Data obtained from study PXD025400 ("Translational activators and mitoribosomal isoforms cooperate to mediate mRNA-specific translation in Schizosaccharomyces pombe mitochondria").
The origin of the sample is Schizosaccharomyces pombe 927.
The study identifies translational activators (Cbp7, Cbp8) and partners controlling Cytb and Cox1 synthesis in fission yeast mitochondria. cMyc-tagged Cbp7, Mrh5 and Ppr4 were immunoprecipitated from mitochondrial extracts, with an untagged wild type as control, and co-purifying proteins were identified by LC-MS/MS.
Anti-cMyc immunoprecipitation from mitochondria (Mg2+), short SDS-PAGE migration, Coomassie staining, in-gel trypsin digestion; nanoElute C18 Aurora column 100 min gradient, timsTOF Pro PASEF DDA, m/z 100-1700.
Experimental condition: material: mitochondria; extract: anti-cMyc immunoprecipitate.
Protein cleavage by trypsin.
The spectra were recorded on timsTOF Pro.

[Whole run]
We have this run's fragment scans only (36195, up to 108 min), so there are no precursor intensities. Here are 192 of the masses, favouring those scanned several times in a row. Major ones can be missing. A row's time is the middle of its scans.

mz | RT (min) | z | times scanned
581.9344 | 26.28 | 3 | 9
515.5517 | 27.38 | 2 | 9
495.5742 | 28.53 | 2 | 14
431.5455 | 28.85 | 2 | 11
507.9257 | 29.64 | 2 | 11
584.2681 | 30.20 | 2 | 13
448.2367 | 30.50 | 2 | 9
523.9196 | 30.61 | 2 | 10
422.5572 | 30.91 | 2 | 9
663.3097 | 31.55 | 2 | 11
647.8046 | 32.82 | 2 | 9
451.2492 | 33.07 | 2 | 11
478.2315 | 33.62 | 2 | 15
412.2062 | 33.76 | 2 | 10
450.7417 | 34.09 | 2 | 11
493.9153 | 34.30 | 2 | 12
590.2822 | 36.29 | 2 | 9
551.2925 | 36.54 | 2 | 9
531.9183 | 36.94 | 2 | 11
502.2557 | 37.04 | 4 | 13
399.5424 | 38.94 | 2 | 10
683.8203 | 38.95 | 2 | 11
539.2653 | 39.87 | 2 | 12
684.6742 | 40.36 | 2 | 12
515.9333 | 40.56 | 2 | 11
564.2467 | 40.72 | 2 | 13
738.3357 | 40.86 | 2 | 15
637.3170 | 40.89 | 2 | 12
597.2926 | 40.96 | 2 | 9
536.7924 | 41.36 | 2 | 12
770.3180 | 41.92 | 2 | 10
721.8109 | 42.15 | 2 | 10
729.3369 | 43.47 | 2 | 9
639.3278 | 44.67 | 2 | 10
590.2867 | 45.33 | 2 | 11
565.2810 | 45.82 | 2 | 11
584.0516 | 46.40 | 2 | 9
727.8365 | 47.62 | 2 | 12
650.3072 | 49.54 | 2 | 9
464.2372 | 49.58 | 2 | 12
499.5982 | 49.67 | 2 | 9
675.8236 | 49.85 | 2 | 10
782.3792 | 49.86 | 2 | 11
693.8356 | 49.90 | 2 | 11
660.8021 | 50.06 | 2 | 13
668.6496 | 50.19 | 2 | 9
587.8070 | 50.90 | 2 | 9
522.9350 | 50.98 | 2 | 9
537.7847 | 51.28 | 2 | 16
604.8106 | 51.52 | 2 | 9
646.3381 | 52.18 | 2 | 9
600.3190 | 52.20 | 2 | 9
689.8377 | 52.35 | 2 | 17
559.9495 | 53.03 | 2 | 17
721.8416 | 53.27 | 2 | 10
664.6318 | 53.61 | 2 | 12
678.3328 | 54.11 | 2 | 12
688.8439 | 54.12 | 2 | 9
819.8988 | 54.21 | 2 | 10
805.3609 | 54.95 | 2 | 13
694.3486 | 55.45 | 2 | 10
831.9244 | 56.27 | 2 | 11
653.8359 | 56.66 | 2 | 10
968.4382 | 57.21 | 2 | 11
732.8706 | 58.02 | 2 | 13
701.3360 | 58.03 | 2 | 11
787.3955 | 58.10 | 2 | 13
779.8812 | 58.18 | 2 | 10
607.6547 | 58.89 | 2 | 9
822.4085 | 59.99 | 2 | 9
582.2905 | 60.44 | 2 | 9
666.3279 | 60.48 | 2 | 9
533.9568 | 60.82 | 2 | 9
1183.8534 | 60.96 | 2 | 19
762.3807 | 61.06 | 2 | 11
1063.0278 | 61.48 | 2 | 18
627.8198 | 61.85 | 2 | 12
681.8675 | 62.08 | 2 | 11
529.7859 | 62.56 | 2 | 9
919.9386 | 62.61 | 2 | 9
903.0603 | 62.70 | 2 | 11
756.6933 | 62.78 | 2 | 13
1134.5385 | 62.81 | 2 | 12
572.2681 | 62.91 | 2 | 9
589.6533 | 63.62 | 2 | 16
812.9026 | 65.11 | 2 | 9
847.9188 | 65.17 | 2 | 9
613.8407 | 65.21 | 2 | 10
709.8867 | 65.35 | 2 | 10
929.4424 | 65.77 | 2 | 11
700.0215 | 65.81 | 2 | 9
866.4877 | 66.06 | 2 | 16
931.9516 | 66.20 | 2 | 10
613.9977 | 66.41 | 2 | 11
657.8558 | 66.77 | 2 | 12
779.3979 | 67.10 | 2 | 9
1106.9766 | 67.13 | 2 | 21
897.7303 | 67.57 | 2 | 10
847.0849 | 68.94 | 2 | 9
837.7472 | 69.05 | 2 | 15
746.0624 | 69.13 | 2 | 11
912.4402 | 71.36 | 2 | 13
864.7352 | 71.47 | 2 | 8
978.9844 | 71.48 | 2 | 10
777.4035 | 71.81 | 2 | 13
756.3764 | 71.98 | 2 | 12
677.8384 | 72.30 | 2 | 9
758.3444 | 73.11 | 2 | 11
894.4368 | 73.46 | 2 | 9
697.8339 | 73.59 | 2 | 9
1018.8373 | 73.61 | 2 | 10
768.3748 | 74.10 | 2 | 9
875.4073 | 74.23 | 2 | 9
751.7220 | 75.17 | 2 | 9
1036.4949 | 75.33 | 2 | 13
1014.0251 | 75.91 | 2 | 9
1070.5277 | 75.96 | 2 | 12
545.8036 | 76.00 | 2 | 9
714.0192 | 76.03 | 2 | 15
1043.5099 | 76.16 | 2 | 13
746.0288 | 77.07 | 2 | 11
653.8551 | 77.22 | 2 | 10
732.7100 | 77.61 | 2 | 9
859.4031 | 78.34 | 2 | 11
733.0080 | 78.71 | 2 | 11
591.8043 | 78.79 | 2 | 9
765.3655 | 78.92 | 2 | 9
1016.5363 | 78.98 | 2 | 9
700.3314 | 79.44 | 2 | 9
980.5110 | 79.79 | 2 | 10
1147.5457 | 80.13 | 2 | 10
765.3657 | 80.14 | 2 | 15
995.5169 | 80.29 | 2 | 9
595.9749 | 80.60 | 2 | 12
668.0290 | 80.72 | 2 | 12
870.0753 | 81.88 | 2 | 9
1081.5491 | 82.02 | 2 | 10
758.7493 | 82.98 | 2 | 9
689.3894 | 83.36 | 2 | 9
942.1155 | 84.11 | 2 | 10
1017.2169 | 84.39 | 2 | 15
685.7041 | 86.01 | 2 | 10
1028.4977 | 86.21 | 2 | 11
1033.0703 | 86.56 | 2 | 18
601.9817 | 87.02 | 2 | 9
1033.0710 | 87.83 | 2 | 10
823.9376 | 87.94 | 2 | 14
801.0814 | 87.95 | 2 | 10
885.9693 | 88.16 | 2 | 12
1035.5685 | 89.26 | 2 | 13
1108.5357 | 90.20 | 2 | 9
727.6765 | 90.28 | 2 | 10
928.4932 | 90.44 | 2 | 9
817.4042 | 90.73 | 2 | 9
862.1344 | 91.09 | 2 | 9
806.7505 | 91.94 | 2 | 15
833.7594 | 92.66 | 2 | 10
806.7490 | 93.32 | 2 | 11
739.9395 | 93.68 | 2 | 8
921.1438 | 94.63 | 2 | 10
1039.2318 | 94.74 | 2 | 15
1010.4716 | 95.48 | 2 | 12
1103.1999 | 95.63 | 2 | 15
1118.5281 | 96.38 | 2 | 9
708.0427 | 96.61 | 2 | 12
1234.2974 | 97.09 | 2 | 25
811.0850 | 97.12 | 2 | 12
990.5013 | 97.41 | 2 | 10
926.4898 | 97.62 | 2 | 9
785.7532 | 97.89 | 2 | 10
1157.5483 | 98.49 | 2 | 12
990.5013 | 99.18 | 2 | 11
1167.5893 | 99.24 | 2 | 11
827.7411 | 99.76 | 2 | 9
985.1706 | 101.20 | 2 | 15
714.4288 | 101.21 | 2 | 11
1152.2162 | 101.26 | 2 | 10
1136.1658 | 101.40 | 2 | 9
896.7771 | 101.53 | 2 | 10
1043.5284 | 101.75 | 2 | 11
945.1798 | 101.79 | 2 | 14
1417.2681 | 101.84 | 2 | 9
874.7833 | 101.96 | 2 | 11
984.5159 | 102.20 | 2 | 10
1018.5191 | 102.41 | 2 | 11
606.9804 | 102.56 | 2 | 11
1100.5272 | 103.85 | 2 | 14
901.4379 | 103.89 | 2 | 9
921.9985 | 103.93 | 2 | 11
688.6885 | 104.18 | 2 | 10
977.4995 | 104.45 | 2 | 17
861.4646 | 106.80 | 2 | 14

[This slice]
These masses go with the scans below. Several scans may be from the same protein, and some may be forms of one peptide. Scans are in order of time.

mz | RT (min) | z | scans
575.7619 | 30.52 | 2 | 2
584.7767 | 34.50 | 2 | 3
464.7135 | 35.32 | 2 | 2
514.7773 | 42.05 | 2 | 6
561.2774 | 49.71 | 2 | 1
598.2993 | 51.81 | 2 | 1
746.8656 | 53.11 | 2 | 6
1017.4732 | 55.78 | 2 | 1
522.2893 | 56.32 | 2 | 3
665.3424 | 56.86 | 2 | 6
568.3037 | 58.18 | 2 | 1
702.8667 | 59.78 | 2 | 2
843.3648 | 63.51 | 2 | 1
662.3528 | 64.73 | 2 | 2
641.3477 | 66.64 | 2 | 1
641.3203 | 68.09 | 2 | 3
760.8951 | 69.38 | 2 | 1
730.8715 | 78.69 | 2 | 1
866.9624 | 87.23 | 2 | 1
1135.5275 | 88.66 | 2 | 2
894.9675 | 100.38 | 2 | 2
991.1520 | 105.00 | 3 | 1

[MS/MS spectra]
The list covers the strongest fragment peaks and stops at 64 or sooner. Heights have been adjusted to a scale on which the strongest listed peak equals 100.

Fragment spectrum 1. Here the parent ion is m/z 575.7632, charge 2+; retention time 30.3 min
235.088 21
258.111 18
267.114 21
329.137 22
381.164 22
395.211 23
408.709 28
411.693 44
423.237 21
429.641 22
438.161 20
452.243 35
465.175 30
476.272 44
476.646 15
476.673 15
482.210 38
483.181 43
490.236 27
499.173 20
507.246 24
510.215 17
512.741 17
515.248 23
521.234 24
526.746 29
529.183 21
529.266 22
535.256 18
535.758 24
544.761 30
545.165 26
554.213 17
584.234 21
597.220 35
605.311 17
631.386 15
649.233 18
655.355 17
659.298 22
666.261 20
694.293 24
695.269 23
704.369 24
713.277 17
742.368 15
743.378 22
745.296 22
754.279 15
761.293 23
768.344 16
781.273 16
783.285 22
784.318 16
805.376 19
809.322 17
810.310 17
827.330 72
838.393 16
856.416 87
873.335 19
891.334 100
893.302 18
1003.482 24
Top candidate: M[Oxidation]FNHETDIK
How sure: 0.99
Ions assigned:
y4: 476.272
y5: 605.311
y6: 742.368
y7: 856.416
y8: 1003.482
b7: 891.334
y7-H2O: 838.393
b4-NH3: 529.183
b7-CH4SO: 827.330
b7-H2O: 873.335
a2: 267.114
a3: 381.164
HETD internal: 483.181

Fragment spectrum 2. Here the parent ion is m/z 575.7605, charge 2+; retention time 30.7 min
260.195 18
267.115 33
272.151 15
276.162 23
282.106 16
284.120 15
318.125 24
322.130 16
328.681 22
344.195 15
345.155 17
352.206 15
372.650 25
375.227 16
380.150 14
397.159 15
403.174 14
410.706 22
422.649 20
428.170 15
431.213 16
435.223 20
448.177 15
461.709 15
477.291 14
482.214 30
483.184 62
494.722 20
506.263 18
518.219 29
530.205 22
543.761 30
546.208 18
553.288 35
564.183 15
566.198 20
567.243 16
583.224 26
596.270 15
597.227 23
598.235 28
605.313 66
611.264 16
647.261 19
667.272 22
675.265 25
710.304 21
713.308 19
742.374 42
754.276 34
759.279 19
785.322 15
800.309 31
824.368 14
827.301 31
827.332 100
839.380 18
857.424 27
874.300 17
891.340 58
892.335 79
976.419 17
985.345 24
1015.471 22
The same precursor as scan 1 and at about the same time. Shared peaks include that scan's b7, y5 and y6.
Top candidate: M[Oxidation]FNHETDIK
How sure: 0.99
Ions assigned:
y2: 260.195
y3: 375.227
y5: 605.313
y6: 742.374
b4: 546.208
b5: 675.265
b7: 891.340
y7-NH3: 839.380
b3-CH4SO: 345.155
b4-CH4SO: 482.214
b6-NH3: 759.279
b7-CH4SO: 827.332
b7-NH3: 874.300
a2: 267.115
a4: 518.219
a5: 647.261
precursor-CH4SO²⁺: 543.761
precursor-NH3²⁺: 567.243
HETD internal: 483.184

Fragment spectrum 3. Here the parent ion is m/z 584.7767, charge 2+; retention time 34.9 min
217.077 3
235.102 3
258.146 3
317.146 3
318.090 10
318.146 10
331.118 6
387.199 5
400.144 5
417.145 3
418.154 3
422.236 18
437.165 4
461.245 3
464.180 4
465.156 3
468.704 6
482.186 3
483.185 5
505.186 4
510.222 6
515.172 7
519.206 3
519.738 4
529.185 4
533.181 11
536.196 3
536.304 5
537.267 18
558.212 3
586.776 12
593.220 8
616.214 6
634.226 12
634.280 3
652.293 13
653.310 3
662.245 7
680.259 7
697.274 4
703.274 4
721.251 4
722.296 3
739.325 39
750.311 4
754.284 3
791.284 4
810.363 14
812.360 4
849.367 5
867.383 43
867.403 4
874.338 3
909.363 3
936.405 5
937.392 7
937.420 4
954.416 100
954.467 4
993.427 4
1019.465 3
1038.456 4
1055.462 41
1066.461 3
Top candidate: ITSGASDDFQK
How sure: 0.99
Ions assigned:
y3: 422.236
y4: 537.267
y5: 652.293
y6: 739.325
y7: 810.363
y8: 867.383
y9: 954.416
y10: 1055.462
y2-NH3: 258.146
y5-H2O: 634.280
y6-NH3: 722.296
y8-H2O: 849.367
y9-H2O: 936.405
y9-NH3: 937.392
y9-H2O²⁺: 468.704
TSGA internal: 317.146
SDD internal: 318.090

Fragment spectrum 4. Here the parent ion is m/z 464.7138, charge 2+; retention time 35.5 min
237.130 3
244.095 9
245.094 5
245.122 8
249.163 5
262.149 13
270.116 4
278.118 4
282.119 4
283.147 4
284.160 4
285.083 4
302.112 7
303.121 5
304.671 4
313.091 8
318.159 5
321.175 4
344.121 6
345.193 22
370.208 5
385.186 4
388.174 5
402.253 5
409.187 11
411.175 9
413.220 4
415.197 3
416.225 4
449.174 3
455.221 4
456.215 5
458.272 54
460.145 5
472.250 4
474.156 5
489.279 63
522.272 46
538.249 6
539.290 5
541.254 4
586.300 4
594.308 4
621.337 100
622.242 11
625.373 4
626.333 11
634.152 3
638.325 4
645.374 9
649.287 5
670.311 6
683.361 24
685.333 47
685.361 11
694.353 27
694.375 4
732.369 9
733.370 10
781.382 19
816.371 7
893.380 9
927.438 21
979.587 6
Top candidate: DQYLM[Oxidation]SR
How sure: 0.98
Ions assigned:
y2: 262.149
y3: 409.187
y4: 522.272
y5: 685.333
b2: 244.095
y2-NH3: 245.122
y4-CH4SO: 458.272
y5-CH4SO: 621.337

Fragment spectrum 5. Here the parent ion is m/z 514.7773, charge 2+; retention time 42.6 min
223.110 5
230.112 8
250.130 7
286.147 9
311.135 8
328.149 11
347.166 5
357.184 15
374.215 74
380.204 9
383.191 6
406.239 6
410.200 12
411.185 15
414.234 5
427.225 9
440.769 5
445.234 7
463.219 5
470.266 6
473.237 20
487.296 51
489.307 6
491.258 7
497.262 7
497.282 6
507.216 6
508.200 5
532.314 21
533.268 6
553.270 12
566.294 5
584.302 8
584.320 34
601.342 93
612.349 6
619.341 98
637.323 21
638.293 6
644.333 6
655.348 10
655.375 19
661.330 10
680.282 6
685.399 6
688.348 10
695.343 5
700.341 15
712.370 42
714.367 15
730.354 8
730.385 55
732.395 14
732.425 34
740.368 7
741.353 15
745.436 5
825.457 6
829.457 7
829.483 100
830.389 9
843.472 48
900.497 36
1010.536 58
Top candidate: QGLENIAQR
How sure: 0.99
Ions assigned:
y3: 374.215
y4: 487.296
y5: 601.342
y6: 730.385
y7: 843.472
y8: 900.497
b6: 655.348
y2-NH3: 286.147
y3-NH3: 357.184
y4-NH3: 470.266
y5-NH3: 584.320
y6-H2O: 712.370
y7-H2O: 825.457
b4-H2O: 410.200
b4-NH3: 411.185
b6-H2O: 637.323

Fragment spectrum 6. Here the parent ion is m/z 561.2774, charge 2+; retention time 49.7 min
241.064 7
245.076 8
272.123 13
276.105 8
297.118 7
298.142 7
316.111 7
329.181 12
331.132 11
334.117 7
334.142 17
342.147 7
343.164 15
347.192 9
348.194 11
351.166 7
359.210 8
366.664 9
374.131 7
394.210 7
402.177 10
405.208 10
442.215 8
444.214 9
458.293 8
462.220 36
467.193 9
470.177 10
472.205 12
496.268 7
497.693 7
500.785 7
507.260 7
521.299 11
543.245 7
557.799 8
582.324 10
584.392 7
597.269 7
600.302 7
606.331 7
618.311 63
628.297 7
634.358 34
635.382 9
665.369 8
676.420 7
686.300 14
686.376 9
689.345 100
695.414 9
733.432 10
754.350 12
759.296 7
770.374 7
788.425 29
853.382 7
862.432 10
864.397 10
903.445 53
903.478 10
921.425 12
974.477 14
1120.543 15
Top candidate: FADVAGVDEAK
How sure: 0.99
Ions assigned:
y3: 347.192
y4: 462.220
y6: 618.311
y7: 689.345
y8: 788.425
y9: 903.445
y10: 974.477
b3: 334.142
y3-H2O: 329.181
y4-H2O: 444.214
y6-H2O: 600.302
DE internal: 245.076
GVD internal: 272.123
DVAG internal: 343.164

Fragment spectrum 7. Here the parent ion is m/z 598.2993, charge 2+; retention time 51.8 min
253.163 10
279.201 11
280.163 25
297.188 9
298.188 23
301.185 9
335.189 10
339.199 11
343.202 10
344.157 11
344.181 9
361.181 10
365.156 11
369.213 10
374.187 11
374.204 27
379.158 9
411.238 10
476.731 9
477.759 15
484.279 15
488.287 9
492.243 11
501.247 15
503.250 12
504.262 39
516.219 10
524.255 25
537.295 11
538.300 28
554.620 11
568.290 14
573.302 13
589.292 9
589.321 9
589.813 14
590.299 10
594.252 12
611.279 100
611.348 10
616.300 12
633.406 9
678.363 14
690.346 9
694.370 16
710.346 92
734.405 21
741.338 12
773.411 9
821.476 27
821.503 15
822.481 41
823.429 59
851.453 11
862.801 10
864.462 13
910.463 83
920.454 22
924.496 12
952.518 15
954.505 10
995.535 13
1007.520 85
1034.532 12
Top candidate: STPSLVSYGER
How sure: 0.99
Ions assigned:
y3: 361.181
y4: 524.255
y5: 611.279
y6: 710.346
y7: 823.429
y8: 910.463
y9: 1007.520
y9²⁺: 504.262
y3-NH3: 344.157
y5-NH3: 594.252
precursor-H2O²⁺: 589.292
PSLVS internal: 484.279

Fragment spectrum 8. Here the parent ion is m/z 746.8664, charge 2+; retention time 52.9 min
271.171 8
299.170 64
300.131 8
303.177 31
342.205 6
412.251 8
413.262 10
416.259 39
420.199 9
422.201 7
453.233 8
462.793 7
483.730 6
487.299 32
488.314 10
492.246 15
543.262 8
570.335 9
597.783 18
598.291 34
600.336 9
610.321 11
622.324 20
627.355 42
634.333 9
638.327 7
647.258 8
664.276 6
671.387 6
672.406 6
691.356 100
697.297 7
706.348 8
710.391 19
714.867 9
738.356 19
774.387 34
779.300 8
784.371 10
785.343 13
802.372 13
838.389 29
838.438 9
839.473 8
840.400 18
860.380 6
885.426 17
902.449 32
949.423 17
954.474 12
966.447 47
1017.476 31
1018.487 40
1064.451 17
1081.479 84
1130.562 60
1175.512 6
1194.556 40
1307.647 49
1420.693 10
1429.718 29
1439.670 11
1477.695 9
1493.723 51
Top candidate: GQILDQM[Oxidation]GM[Oxidation]ALAGR
How sure: 0.99
Ions assigned:
y3: 303.177
y4: 416.259
y5: 487.299
y6: 634.333
y7: 691.356
y8: 838.389
y9: 966.447
y9²⁺: 483.730
y10: 1081.479
y11: 1194.556
y11²⁺: 597.783
y12: 1307.647
b3: 299.170
b4: 412.251
b7: 802.372
y6-CH4SO: 570.335
y7-CH4SO: 627.355
y8-CH4SO: 774.387
y9-CH4SO: 902.449
y9-NH3: 949.423
y10-CH4SO: 1017.476
y10-NH3: 1064.451
y11-CH4SO: 1130.562
b7-H2O: 784.371
b7-NH3: 785.343
a3: 271.171
precursor-CH4SO²⁺: 714.867
precursor-NH3²⁺: 738.356

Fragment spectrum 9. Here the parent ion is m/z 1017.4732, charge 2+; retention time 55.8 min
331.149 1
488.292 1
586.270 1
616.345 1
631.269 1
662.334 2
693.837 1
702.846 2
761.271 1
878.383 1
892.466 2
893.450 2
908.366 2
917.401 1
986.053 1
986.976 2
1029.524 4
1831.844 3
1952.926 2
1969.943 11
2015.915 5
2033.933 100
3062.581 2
Top candidate: SNSNEVQM[Oxidation]VHFEQAIER
How sure: 0.90
Ions assigned:
y4: 488.292
y5: 616.345
y7: 892.466
y8: 1029.524
b6: 631.269
y11-NH3²⁺: 693.837

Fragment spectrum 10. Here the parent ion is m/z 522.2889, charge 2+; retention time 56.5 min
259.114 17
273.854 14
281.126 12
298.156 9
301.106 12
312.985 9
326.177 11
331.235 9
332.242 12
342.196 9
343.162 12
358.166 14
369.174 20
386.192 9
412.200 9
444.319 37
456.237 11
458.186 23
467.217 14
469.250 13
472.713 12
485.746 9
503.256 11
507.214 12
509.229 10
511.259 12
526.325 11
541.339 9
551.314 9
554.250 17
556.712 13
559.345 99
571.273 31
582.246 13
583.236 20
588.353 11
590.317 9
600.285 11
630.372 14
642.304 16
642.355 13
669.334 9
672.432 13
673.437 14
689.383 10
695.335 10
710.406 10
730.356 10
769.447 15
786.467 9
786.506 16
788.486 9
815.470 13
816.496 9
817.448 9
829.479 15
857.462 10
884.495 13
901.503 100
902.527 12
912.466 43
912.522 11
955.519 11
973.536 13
Top candidate: AADNIDLIAK
How sure: 0.99
Ions assigned:
y3: 331.235
y4: 444.319
y5: 559.345
y6: 672.432
y7: 786.467
y8: 901.503
y5-H2O: 541.339
y7-NH3: 769.447
y9-NH3: 955.519
b6-H2O: 582.246
b6-NH3: 583.236
b7-H2O: 695.335
DNI internal: 343.162
DNID internal: 458.186

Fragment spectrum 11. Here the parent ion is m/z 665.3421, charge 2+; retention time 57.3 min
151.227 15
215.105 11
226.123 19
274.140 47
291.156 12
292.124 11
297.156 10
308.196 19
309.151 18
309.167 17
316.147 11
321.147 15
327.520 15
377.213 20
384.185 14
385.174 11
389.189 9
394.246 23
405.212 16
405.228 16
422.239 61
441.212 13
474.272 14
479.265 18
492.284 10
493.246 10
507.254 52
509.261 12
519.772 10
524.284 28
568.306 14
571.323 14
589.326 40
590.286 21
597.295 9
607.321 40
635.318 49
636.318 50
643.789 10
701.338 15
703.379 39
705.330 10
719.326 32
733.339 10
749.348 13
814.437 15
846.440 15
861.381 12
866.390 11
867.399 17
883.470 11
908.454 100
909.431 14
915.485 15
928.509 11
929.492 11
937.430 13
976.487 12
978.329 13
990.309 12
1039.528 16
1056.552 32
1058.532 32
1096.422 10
Top candidate: NPPIPPSPQQPSA
How sure: 0.90
Ions assigned:
y3: 274.140
y9: 908.454
b3: 309.151
b4: 422.239
b7: 703.379
b10: 1056.552
y4-H2O: 384.185
y4-NH3: 385.174
b3-NH3: 292.124
b4-NH3: 405.212
b10-NH3: 1039.528
a4: 394.246
PPI internal: 308.196
SPQQ internal: 441.212
PIPPS internal: 492.284
PPSPQ internal: 507.254
PPSPQQ internal: 635.318

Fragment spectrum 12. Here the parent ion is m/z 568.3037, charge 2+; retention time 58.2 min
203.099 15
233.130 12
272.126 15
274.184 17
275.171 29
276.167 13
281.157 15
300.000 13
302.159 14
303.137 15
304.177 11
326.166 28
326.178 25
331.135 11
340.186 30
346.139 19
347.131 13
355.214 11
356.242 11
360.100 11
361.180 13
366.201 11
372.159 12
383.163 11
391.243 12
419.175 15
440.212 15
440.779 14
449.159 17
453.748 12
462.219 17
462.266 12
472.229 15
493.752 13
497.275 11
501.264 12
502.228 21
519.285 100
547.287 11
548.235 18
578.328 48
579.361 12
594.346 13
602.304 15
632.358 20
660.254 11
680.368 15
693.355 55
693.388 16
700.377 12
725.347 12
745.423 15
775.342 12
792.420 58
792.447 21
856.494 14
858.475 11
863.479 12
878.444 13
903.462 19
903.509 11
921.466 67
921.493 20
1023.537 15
Top candidate: LTEVDGFVGAK
How sure: 0.99
Ions assigned:
y3: 275.171
y6: 578.328
y7: 693.355
y8: 792.420
y9: 921.466
y6-NH3²⁺: 281.157
y9-H2O: 903.462
b3-H2O: 326.166
VDG internal: 272.126

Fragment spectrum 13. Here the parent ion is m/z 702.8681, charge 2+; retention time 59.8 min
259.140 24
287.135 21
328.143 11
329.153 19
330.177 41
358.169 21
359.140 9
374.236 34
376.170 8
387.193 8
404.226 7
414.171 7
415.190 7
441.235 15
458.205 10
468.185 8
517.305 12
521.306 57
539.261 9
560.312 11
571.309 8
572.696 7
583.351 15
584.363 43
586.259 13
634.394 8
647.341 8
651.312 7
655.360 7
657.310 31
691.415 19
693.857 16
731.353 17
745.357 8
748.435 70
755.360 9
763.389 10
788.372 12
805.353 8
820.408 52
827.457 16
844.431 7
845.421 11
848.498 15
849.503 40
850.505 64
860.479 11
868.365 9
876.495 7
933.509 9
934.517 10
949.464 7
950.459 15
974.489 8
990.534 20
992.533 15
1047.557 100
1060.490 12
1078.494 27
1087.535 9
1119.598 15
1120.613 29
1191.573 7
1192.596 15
Top candidate: ASGAAGGGQGGIFGIGK
How sure: 0.99
Ions assigned:
y4: 374.236
y5: 521.306
y6: 634.394
y7: 691.415
y8: 748.435
y9: 876.495
y10: 933.509
y11: 990.534
y12: 1047.557
b4: 287.135
b5: 358.169
b6: 415.190
a4: 259.140
a5: 330.177
precursor-H2O²⁺: 693.857
y10 13C: 934.517

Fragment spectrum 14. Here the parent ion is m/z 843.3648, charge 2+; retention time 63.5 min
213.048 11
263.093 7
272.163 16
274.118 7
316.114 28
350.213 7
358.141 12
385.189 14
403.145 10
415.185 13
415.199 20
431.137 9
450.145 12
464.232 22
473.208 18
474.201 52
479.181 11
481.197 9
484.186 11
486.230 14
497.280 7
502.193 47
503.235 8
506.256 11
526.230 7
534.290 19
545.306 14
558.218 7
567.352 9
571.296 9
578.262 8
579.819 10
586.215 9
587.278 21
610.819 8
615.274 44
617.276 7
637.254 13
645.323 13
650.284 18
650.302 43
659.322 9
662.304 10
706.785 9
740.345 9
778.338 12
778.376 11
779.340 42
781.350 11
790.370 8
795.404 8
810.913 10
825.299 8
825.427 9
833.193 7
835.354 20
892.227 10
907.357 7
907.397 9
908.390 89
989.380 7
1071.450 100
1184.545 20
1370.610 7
Top candidate: AEDWLYEEGEDTTK
How sure: 0.99
Ions assigned:
y4: 464.232
y6: 650.302
y7: 779.340
y8: 908.390
y9: 1071.450
y10: 1184.545
y11: 1370.610
b3: 316.114
b4: 502.193
b5: 615.274
b6: 778.338
b7: 907.397
b4-H2O: 484.186
a4: 474.201
a5: 587.278
GEDT internal: 403.145
DWL internal: 415.199
DWLY internal: 578.262

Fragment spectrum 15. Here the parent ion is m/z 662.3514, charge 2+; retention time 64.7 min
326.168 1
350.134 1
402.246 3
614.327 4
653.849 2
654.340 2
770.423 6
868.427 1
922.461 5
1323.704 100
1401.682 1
Top candidate: [Gln->pyro-Glu]-QITIDRPDIGGR
How sure: 0.90
Ions assigned:
y4: 402.246
y6: 614.327
y7: 770.423
b3: 326.168
b8: 922.461
y8-NH3: 868.427
precursor-NH3²⁺: 653.849
precursor: 1323.704

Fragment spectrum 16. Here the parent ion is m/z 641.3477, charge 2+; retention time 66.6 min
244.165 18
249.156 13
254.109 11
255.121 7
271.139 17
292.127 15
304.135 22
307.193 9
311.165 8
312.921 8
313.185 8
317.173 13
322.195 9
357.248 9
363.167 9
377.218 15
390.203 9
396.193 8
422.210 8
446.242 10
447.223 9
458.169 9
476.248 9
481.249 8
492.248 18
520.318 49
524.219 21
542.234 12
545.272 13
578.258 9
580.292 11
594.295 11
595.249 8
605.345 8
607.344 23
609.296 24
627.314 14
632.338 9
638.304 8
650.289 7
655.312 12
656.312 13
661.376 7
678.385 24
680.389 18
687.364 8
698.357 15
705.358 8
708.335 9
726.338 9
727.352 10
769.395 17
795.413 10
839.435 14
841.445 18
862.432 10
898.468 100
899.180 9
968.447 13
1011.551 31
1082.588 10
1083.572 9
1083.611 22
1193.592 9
Top candidate: AQALGYASYLPK
How sure: 0.99
Ions assigned:
y2: 244.165
y3: 357.248
y4: 520.318
y5: 607.344
y6: 678.385
y7: 841.445
y8: 898.468
y9: 1011.551
y10: 1082.588
b3: 271.139
precursor-H2O²⁺: 632.338
GYA internal: 292.127
QAL internal: 313.185

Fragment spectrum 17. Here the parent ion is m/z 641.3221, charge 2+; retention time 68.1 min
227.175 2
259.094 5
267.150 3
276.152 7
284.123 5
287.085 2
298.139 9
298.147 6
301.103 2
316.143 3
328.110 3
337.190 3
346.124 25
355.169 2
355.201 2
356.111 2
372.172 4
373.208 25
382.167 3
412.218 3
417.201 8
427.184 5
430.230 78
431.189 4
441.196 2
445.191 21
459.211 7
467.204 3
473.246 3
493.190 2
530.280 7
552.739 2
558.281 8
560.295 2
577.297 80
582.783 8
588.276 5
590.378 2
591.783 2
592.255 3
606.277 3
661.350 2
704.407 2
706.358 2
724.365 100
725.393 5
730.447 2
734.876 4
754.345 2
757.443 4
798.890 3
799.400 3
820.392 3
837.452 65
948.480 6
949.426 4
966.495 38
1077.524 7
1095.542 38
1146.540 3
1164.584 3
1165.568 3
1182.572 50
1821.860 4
Top candidate: VSEEIFFGPEK
How sure: 0.99
Ions assigned:
y2: 276.152
y3: 373.208
y4: 430.230
y5: 577.297
y6: 724.365
y7: 837.452
y8: 966.495
y9: 1095.542
y10: 1182.572
y10²⁺: 591.783
b4: 445.191
b5: 558.281
y3-H2O: 355.201
y4-H2O: 412.218
y6-H2O: 706.358
y8-H2O: 948.480
y9-H2O: 1077.524
y10-H2O²⁺: 582.783
b3-H2O: 298.139
b4-H2O: 427.184
a4: 417.201
a5: 530.280
EE internal: 259.094
GPE internal: 284.123
SEE internal: 346.124
SEEI internal: 459.211

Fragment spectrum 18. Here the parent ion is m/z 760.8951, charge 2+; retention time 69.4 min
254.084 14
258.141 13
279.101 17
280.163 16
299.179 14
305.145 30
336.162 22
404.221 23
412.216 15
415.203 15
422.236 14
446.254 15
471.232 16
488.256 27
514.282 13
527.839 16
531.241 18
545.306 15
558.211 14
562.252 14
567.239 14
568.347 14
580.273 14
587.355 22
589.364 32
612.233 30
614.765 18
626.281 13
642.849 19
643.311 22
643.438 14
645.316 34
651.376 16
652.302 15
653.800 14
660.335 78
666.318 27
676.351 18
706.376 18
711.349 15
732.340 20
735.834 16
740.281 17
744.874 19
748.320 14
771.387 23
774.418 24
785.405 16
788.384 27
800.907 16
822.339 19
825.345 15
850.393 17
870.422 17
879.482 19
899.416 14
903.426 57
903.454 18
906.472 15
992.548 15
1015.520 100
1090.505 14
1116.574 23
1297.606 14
Top candidate: GLSFTLNQDEAVAR
How sure: 0.90
Ions assigned:
y5: 545.306
y6: 660.335
y7: 788.384
y9: 1015.520
y10: 1116.574
b3: 258.141
y6-NH3: 643.311
b5-H2O: 488.256

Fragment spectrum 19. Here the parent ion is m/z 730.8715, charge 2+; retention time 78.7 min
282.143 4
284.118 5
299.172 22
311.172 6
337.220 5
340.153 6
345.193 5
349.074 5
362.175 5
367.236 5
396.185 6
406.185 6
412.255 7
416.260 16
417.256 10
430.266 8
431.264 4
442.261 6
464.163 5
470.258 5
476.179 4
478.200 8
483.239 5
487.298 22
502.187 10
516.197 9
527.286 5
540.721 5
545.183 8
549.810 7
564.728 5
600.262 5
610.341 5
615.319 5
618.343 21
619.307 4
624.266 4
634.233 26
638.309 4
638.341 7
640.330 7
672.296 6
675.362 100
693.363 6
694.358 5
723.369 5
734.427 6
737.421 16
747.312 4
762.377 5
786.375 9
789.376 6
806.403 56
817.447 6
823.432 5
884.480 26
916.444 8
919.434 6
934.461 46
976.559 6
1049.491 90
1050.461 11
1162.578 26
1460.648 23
Compared with scan 8, this peptide measures about 31.99 Da lighter. Recurring here: scan 8's b3, b4, y4 and y5. Shifted by that mass: scan 8's y8 to 806.403, y9 to 934.461, y10 to 1049.491, y11 to 1162.578.
Top candidate: GQILDQMGMALAGR
How sure: 0.99
Ions assigned:
y4: 416.260
y5: 487.298
y6: 618.343
y7: 675.362
y8: 806.403
y9: 934.461
y10: 1049.491
y11: 1162.578
y12²⁺: 638.341
b3: 299.172
b4: 412.255
b5: 527.286
b7: 786.375
y8-NH3: 789.376
y13-H2O²⁺: 693.363
b3-NH3: 282.143
b6-NH3: 638.309

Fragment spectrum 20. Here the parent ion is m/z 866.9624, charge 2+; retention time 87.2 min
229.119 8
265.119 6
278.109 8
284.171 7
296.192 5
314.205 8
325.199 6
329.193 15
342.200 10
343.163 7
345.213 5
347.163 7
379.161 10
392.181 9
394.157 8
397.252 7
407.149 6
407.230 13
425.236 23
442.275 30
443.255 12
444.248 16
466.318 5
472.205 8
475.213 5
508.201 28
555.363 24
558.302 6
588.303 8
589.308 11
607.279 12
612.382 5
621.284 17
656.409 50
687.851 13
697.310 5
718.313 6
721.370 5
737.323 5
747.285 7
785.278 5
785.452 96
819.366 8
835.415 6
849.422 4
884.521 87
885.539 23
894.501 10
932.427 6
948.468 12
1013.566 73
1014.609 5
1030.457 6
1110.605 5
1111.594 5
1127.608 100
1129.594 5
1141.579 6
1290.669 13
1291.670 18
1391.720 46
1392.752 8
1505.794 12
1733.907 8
Top candidate: EVITYNEVETILGPR
How sure: 0.99
Ions assigned:
y3: 329.193
y4: 442.275
y5: 555.363
y6: 656.409
y7: 785.452
y8: 884.521
y9: 1013.566
y10: 1127.608
y11: 1290.669
y12: 1391.720
b2: 229.119
b3: 342.200
b4: 443.255
b8: 948.468
y12-NH3²⁺: 687.851
b4-H2O: 425.236
b5-H2O: 588.303
a3: 314.205
TY internal: 265.119
NEV internal: 343.163
TYN internal: 379.161
NEVE internal: 472.205
TYNE internal: 508.201
y11 13C: 1291.670

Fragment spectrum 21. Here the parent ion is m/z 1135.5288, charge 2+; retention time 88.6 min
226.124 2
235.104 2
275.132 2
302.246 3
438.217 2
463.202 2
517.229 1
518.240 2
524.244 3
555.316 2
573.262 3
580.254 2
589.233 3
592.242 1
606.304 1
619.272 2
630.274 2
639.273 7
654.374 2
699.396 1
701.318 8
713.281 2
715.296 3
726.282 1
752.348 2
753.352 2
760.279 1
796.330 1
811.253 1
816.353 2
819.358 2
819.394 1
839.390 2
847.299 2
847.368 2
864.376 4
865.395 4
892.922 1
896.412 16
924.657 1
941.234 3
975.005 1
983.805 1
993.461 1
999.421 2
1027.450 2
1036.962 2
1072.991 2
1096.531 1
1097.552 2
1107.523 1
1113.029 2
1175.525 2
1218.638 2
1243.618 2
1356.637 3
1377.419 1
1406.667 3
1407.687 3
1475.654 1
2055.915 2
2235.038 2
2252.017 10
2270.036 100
Top candidate: GGVASGSGQYYFSIGSIDSFDR
How sure: 0.99
Ions assigned:
y4: 524.244
y5: 639.273
y6: 752.348
y7: 839.390
y8: 896.412
y10: 1096.531
y11: 1243.618
y12: 1406.667
y18²⁺: 993.461
b8: 573.262
b9: 701.318
b10: 864.376
b11: 1027.450
b10-NH3: 847.368
b14-H2O: 1356.637
precursor: 2270.036

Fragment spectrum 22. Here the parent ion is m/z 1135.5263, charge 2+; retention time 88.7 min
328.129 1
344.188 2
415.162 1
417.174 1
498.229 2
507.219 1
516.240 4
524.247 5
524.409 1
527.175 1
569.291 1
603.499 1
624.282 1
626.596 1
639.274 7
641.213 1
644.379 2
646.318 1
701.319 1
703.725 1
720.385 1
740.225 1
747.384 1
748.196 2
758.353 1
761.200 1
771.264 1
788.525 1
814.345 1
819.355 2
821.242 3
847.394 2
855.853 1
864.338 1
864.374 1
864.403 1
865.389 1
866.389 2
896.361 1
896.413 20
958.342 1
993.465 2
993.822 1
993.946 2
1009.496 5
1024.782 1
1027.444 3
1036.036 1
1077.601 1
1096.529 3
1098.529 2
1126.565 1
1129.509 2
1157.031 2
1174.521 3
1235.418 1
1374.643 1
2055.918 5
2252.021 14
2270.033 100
The same precursor as scan 21 and at about the same time. Shared peaks include scan 21's b9, b10, b11, y4, y5, y8, y10 and y18²⁺.
Top candidate: GGVASGSGQYYFSIGSIDSFDR
How sure: 0.90
Ions assigned:
y4: 524.247
y5: 639.274
y8: 896.413
y9: 1009.496
y10: 1096.529
y18²⁺: 993.465
b7: 516.240
b9: 701.319
b10: 864.374
b11: 1027.444
b12: 1174.521
b14: 1374.643
y4-NH3: 507.219
b7-H2O: 498.229
precursor: 2270.033

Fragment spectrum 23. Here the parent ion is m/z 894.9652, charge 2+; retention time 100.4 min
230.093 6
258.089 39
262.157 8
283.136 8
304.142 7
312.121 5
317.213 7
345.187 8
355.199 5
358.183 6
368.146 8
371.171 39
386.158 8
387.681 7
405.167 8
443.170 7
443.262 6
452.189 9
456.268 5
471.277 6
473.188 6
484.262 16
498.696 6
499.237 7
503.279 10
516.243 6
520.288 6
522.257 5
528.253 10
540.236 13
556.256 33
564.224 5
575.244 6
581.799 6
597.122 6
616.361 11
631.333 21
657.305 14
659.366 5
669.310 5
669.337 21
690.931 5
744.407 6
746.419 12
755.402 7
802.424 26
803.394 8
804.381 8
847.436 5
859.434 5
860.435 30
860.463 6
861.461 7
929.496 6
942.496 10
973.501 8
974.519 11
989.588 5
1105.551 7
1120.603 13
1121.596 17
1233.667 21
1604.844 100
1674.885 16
Top candidate: NAPC[Carbamidomethyl]IIFIDEIDAIGK
How sure: 0.99
Ions assigned:
y3: 317.213
y5: 503.279
y6: 616.361
y8: 860.435
y9: 973.501
y10: 1120.603
y11: 1233.667
y14²⁺: 802.424
y15: 1674.885
b3: 283.136
b4: 443.170
b5: 556.256
b6: 669.337
b8: 929.496
PC[Carbamidomethyl]I internal: 371.171
DEID internal: 473.188
PC[Carbamidomethyl]IIFI internal: 744.407
y10 13C: 1121.596

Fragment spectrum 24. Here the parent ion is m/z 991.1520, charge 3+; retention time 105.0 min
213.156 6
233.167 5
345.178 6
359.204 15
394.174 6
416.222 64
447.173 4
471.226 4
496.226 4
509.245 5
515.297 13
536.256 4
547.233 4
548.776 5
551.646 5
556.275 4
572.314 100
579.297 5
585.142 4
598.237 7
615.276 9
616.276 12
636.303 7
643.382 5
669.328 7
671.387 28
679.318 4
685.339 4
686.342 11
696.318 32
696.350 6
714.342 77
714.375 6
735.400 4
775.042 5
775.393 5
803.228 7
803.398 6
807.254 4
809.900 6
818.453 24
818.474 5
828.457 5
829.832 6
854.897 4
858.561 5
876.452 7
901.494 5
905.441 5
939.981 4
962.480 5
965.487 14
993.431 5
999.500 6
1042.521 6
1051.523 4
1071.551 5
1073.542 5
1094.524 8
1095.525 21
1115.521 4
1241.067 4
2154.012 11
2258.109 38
Top candidate: ATAGEANVPFLSVSGSEFLEM[Oxidation]FVGVGPSR
How sure: 0.90
Ions assigned:
y3: 359.204
y4: 416.222
y5: 515.297
y6: 572.314
y7: 671.387
y8: 818.453
y9: 965.487
y10: 1094.524
y21: 2258.109
b7: 615.276
b8: 714.342
b11: 1071.551
b21: 2154.012
y9-CH4SO: 901.494
y12-NH3²⁺: 669.328
b7-NH3: 598.237
b8-H2O: 696.318
a8: 686.342

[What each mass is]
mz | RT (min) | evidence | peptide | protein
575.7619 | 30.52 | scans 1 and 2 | M[Oxidation]FNHETDIK | yta12
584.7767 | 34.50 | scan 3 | ITSGASDDFQK | yta12
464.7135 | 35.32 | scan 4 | DQYLM[Oxidation]SR | yta12
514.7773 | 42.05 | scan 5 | QGLENIAQR | yta12
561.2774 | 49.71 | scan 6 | FADVAGVDEAK | yta12
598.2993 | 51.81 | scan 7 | STPSLVSYGER | pss1
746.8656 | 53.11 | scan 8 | GQILDQM[Oxidation]GM[Oxidation]ALAGR | yta12
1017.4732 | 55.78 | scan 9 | SNSNEVQM[Oxidation]VHFEQAIER | yta12
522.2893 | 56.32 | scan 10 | AADNIDLIAK | yta12
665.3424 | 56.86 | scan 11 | NPPIPPSPQQPSA | yta12
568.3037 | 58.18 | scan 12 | LTEVDGFVGAK | pss1
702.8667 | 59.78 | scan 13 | ASGAAGGGQGGIFGIGK | yta12
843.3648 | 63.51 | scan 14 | AEDWLYEEGEDTTK | pss1
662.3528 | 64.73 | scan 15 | [Gln->pyro-Glu]-QITIDRPDIGGR | yta12
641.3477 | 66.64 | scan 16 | AQALGYASYLPK | yta12
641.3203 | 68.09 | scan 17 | VSEEIFFGPEK | yta12
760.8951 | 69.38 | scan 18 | GLSFTLNQDEAVAR | pss1
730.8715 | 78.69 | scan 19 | GQILDQMGMALAGR | yta12
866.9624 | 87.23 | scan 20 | EVITYNEVETILGPR | yta12
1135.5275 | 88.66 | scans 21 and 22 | GGVASGSGQYYFSIGSIDSFDR | yta12
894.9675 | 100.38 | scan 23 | NAPC[Carbamidomethyl]IIFIDEIDAIGK | yta12
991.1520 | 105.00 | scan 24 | ATAGEANVPFLSVSGSEFLEM[Oxidation]FVGVGPSR | yta12

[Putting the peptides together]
- Scans 1, 2, 3, 4, 5, 6, 8, 9, 10, 11, 13, 15, 16, 17, 19, 20, 21, 22, 23 and 24: 17 peptides of Mitochondrial inner membrane m-AAA protease component yta12 (yta12, Q9HGM3). These scans cover residues 191-212, 263-279, 284-292, 295-305, 348-376, 387-402, 461-472, 485-494, 522-538, 587-641, 708-716, 721-735 and 761-773 of its 773 residues.
- Scans 7, 12, 14 and 18: 4 peptides of Heat shock protein homolog pss1 (pss1, O59838). These scans cover residues 38-48, 96-106, 363-376 and 617-630 of its 720 residues.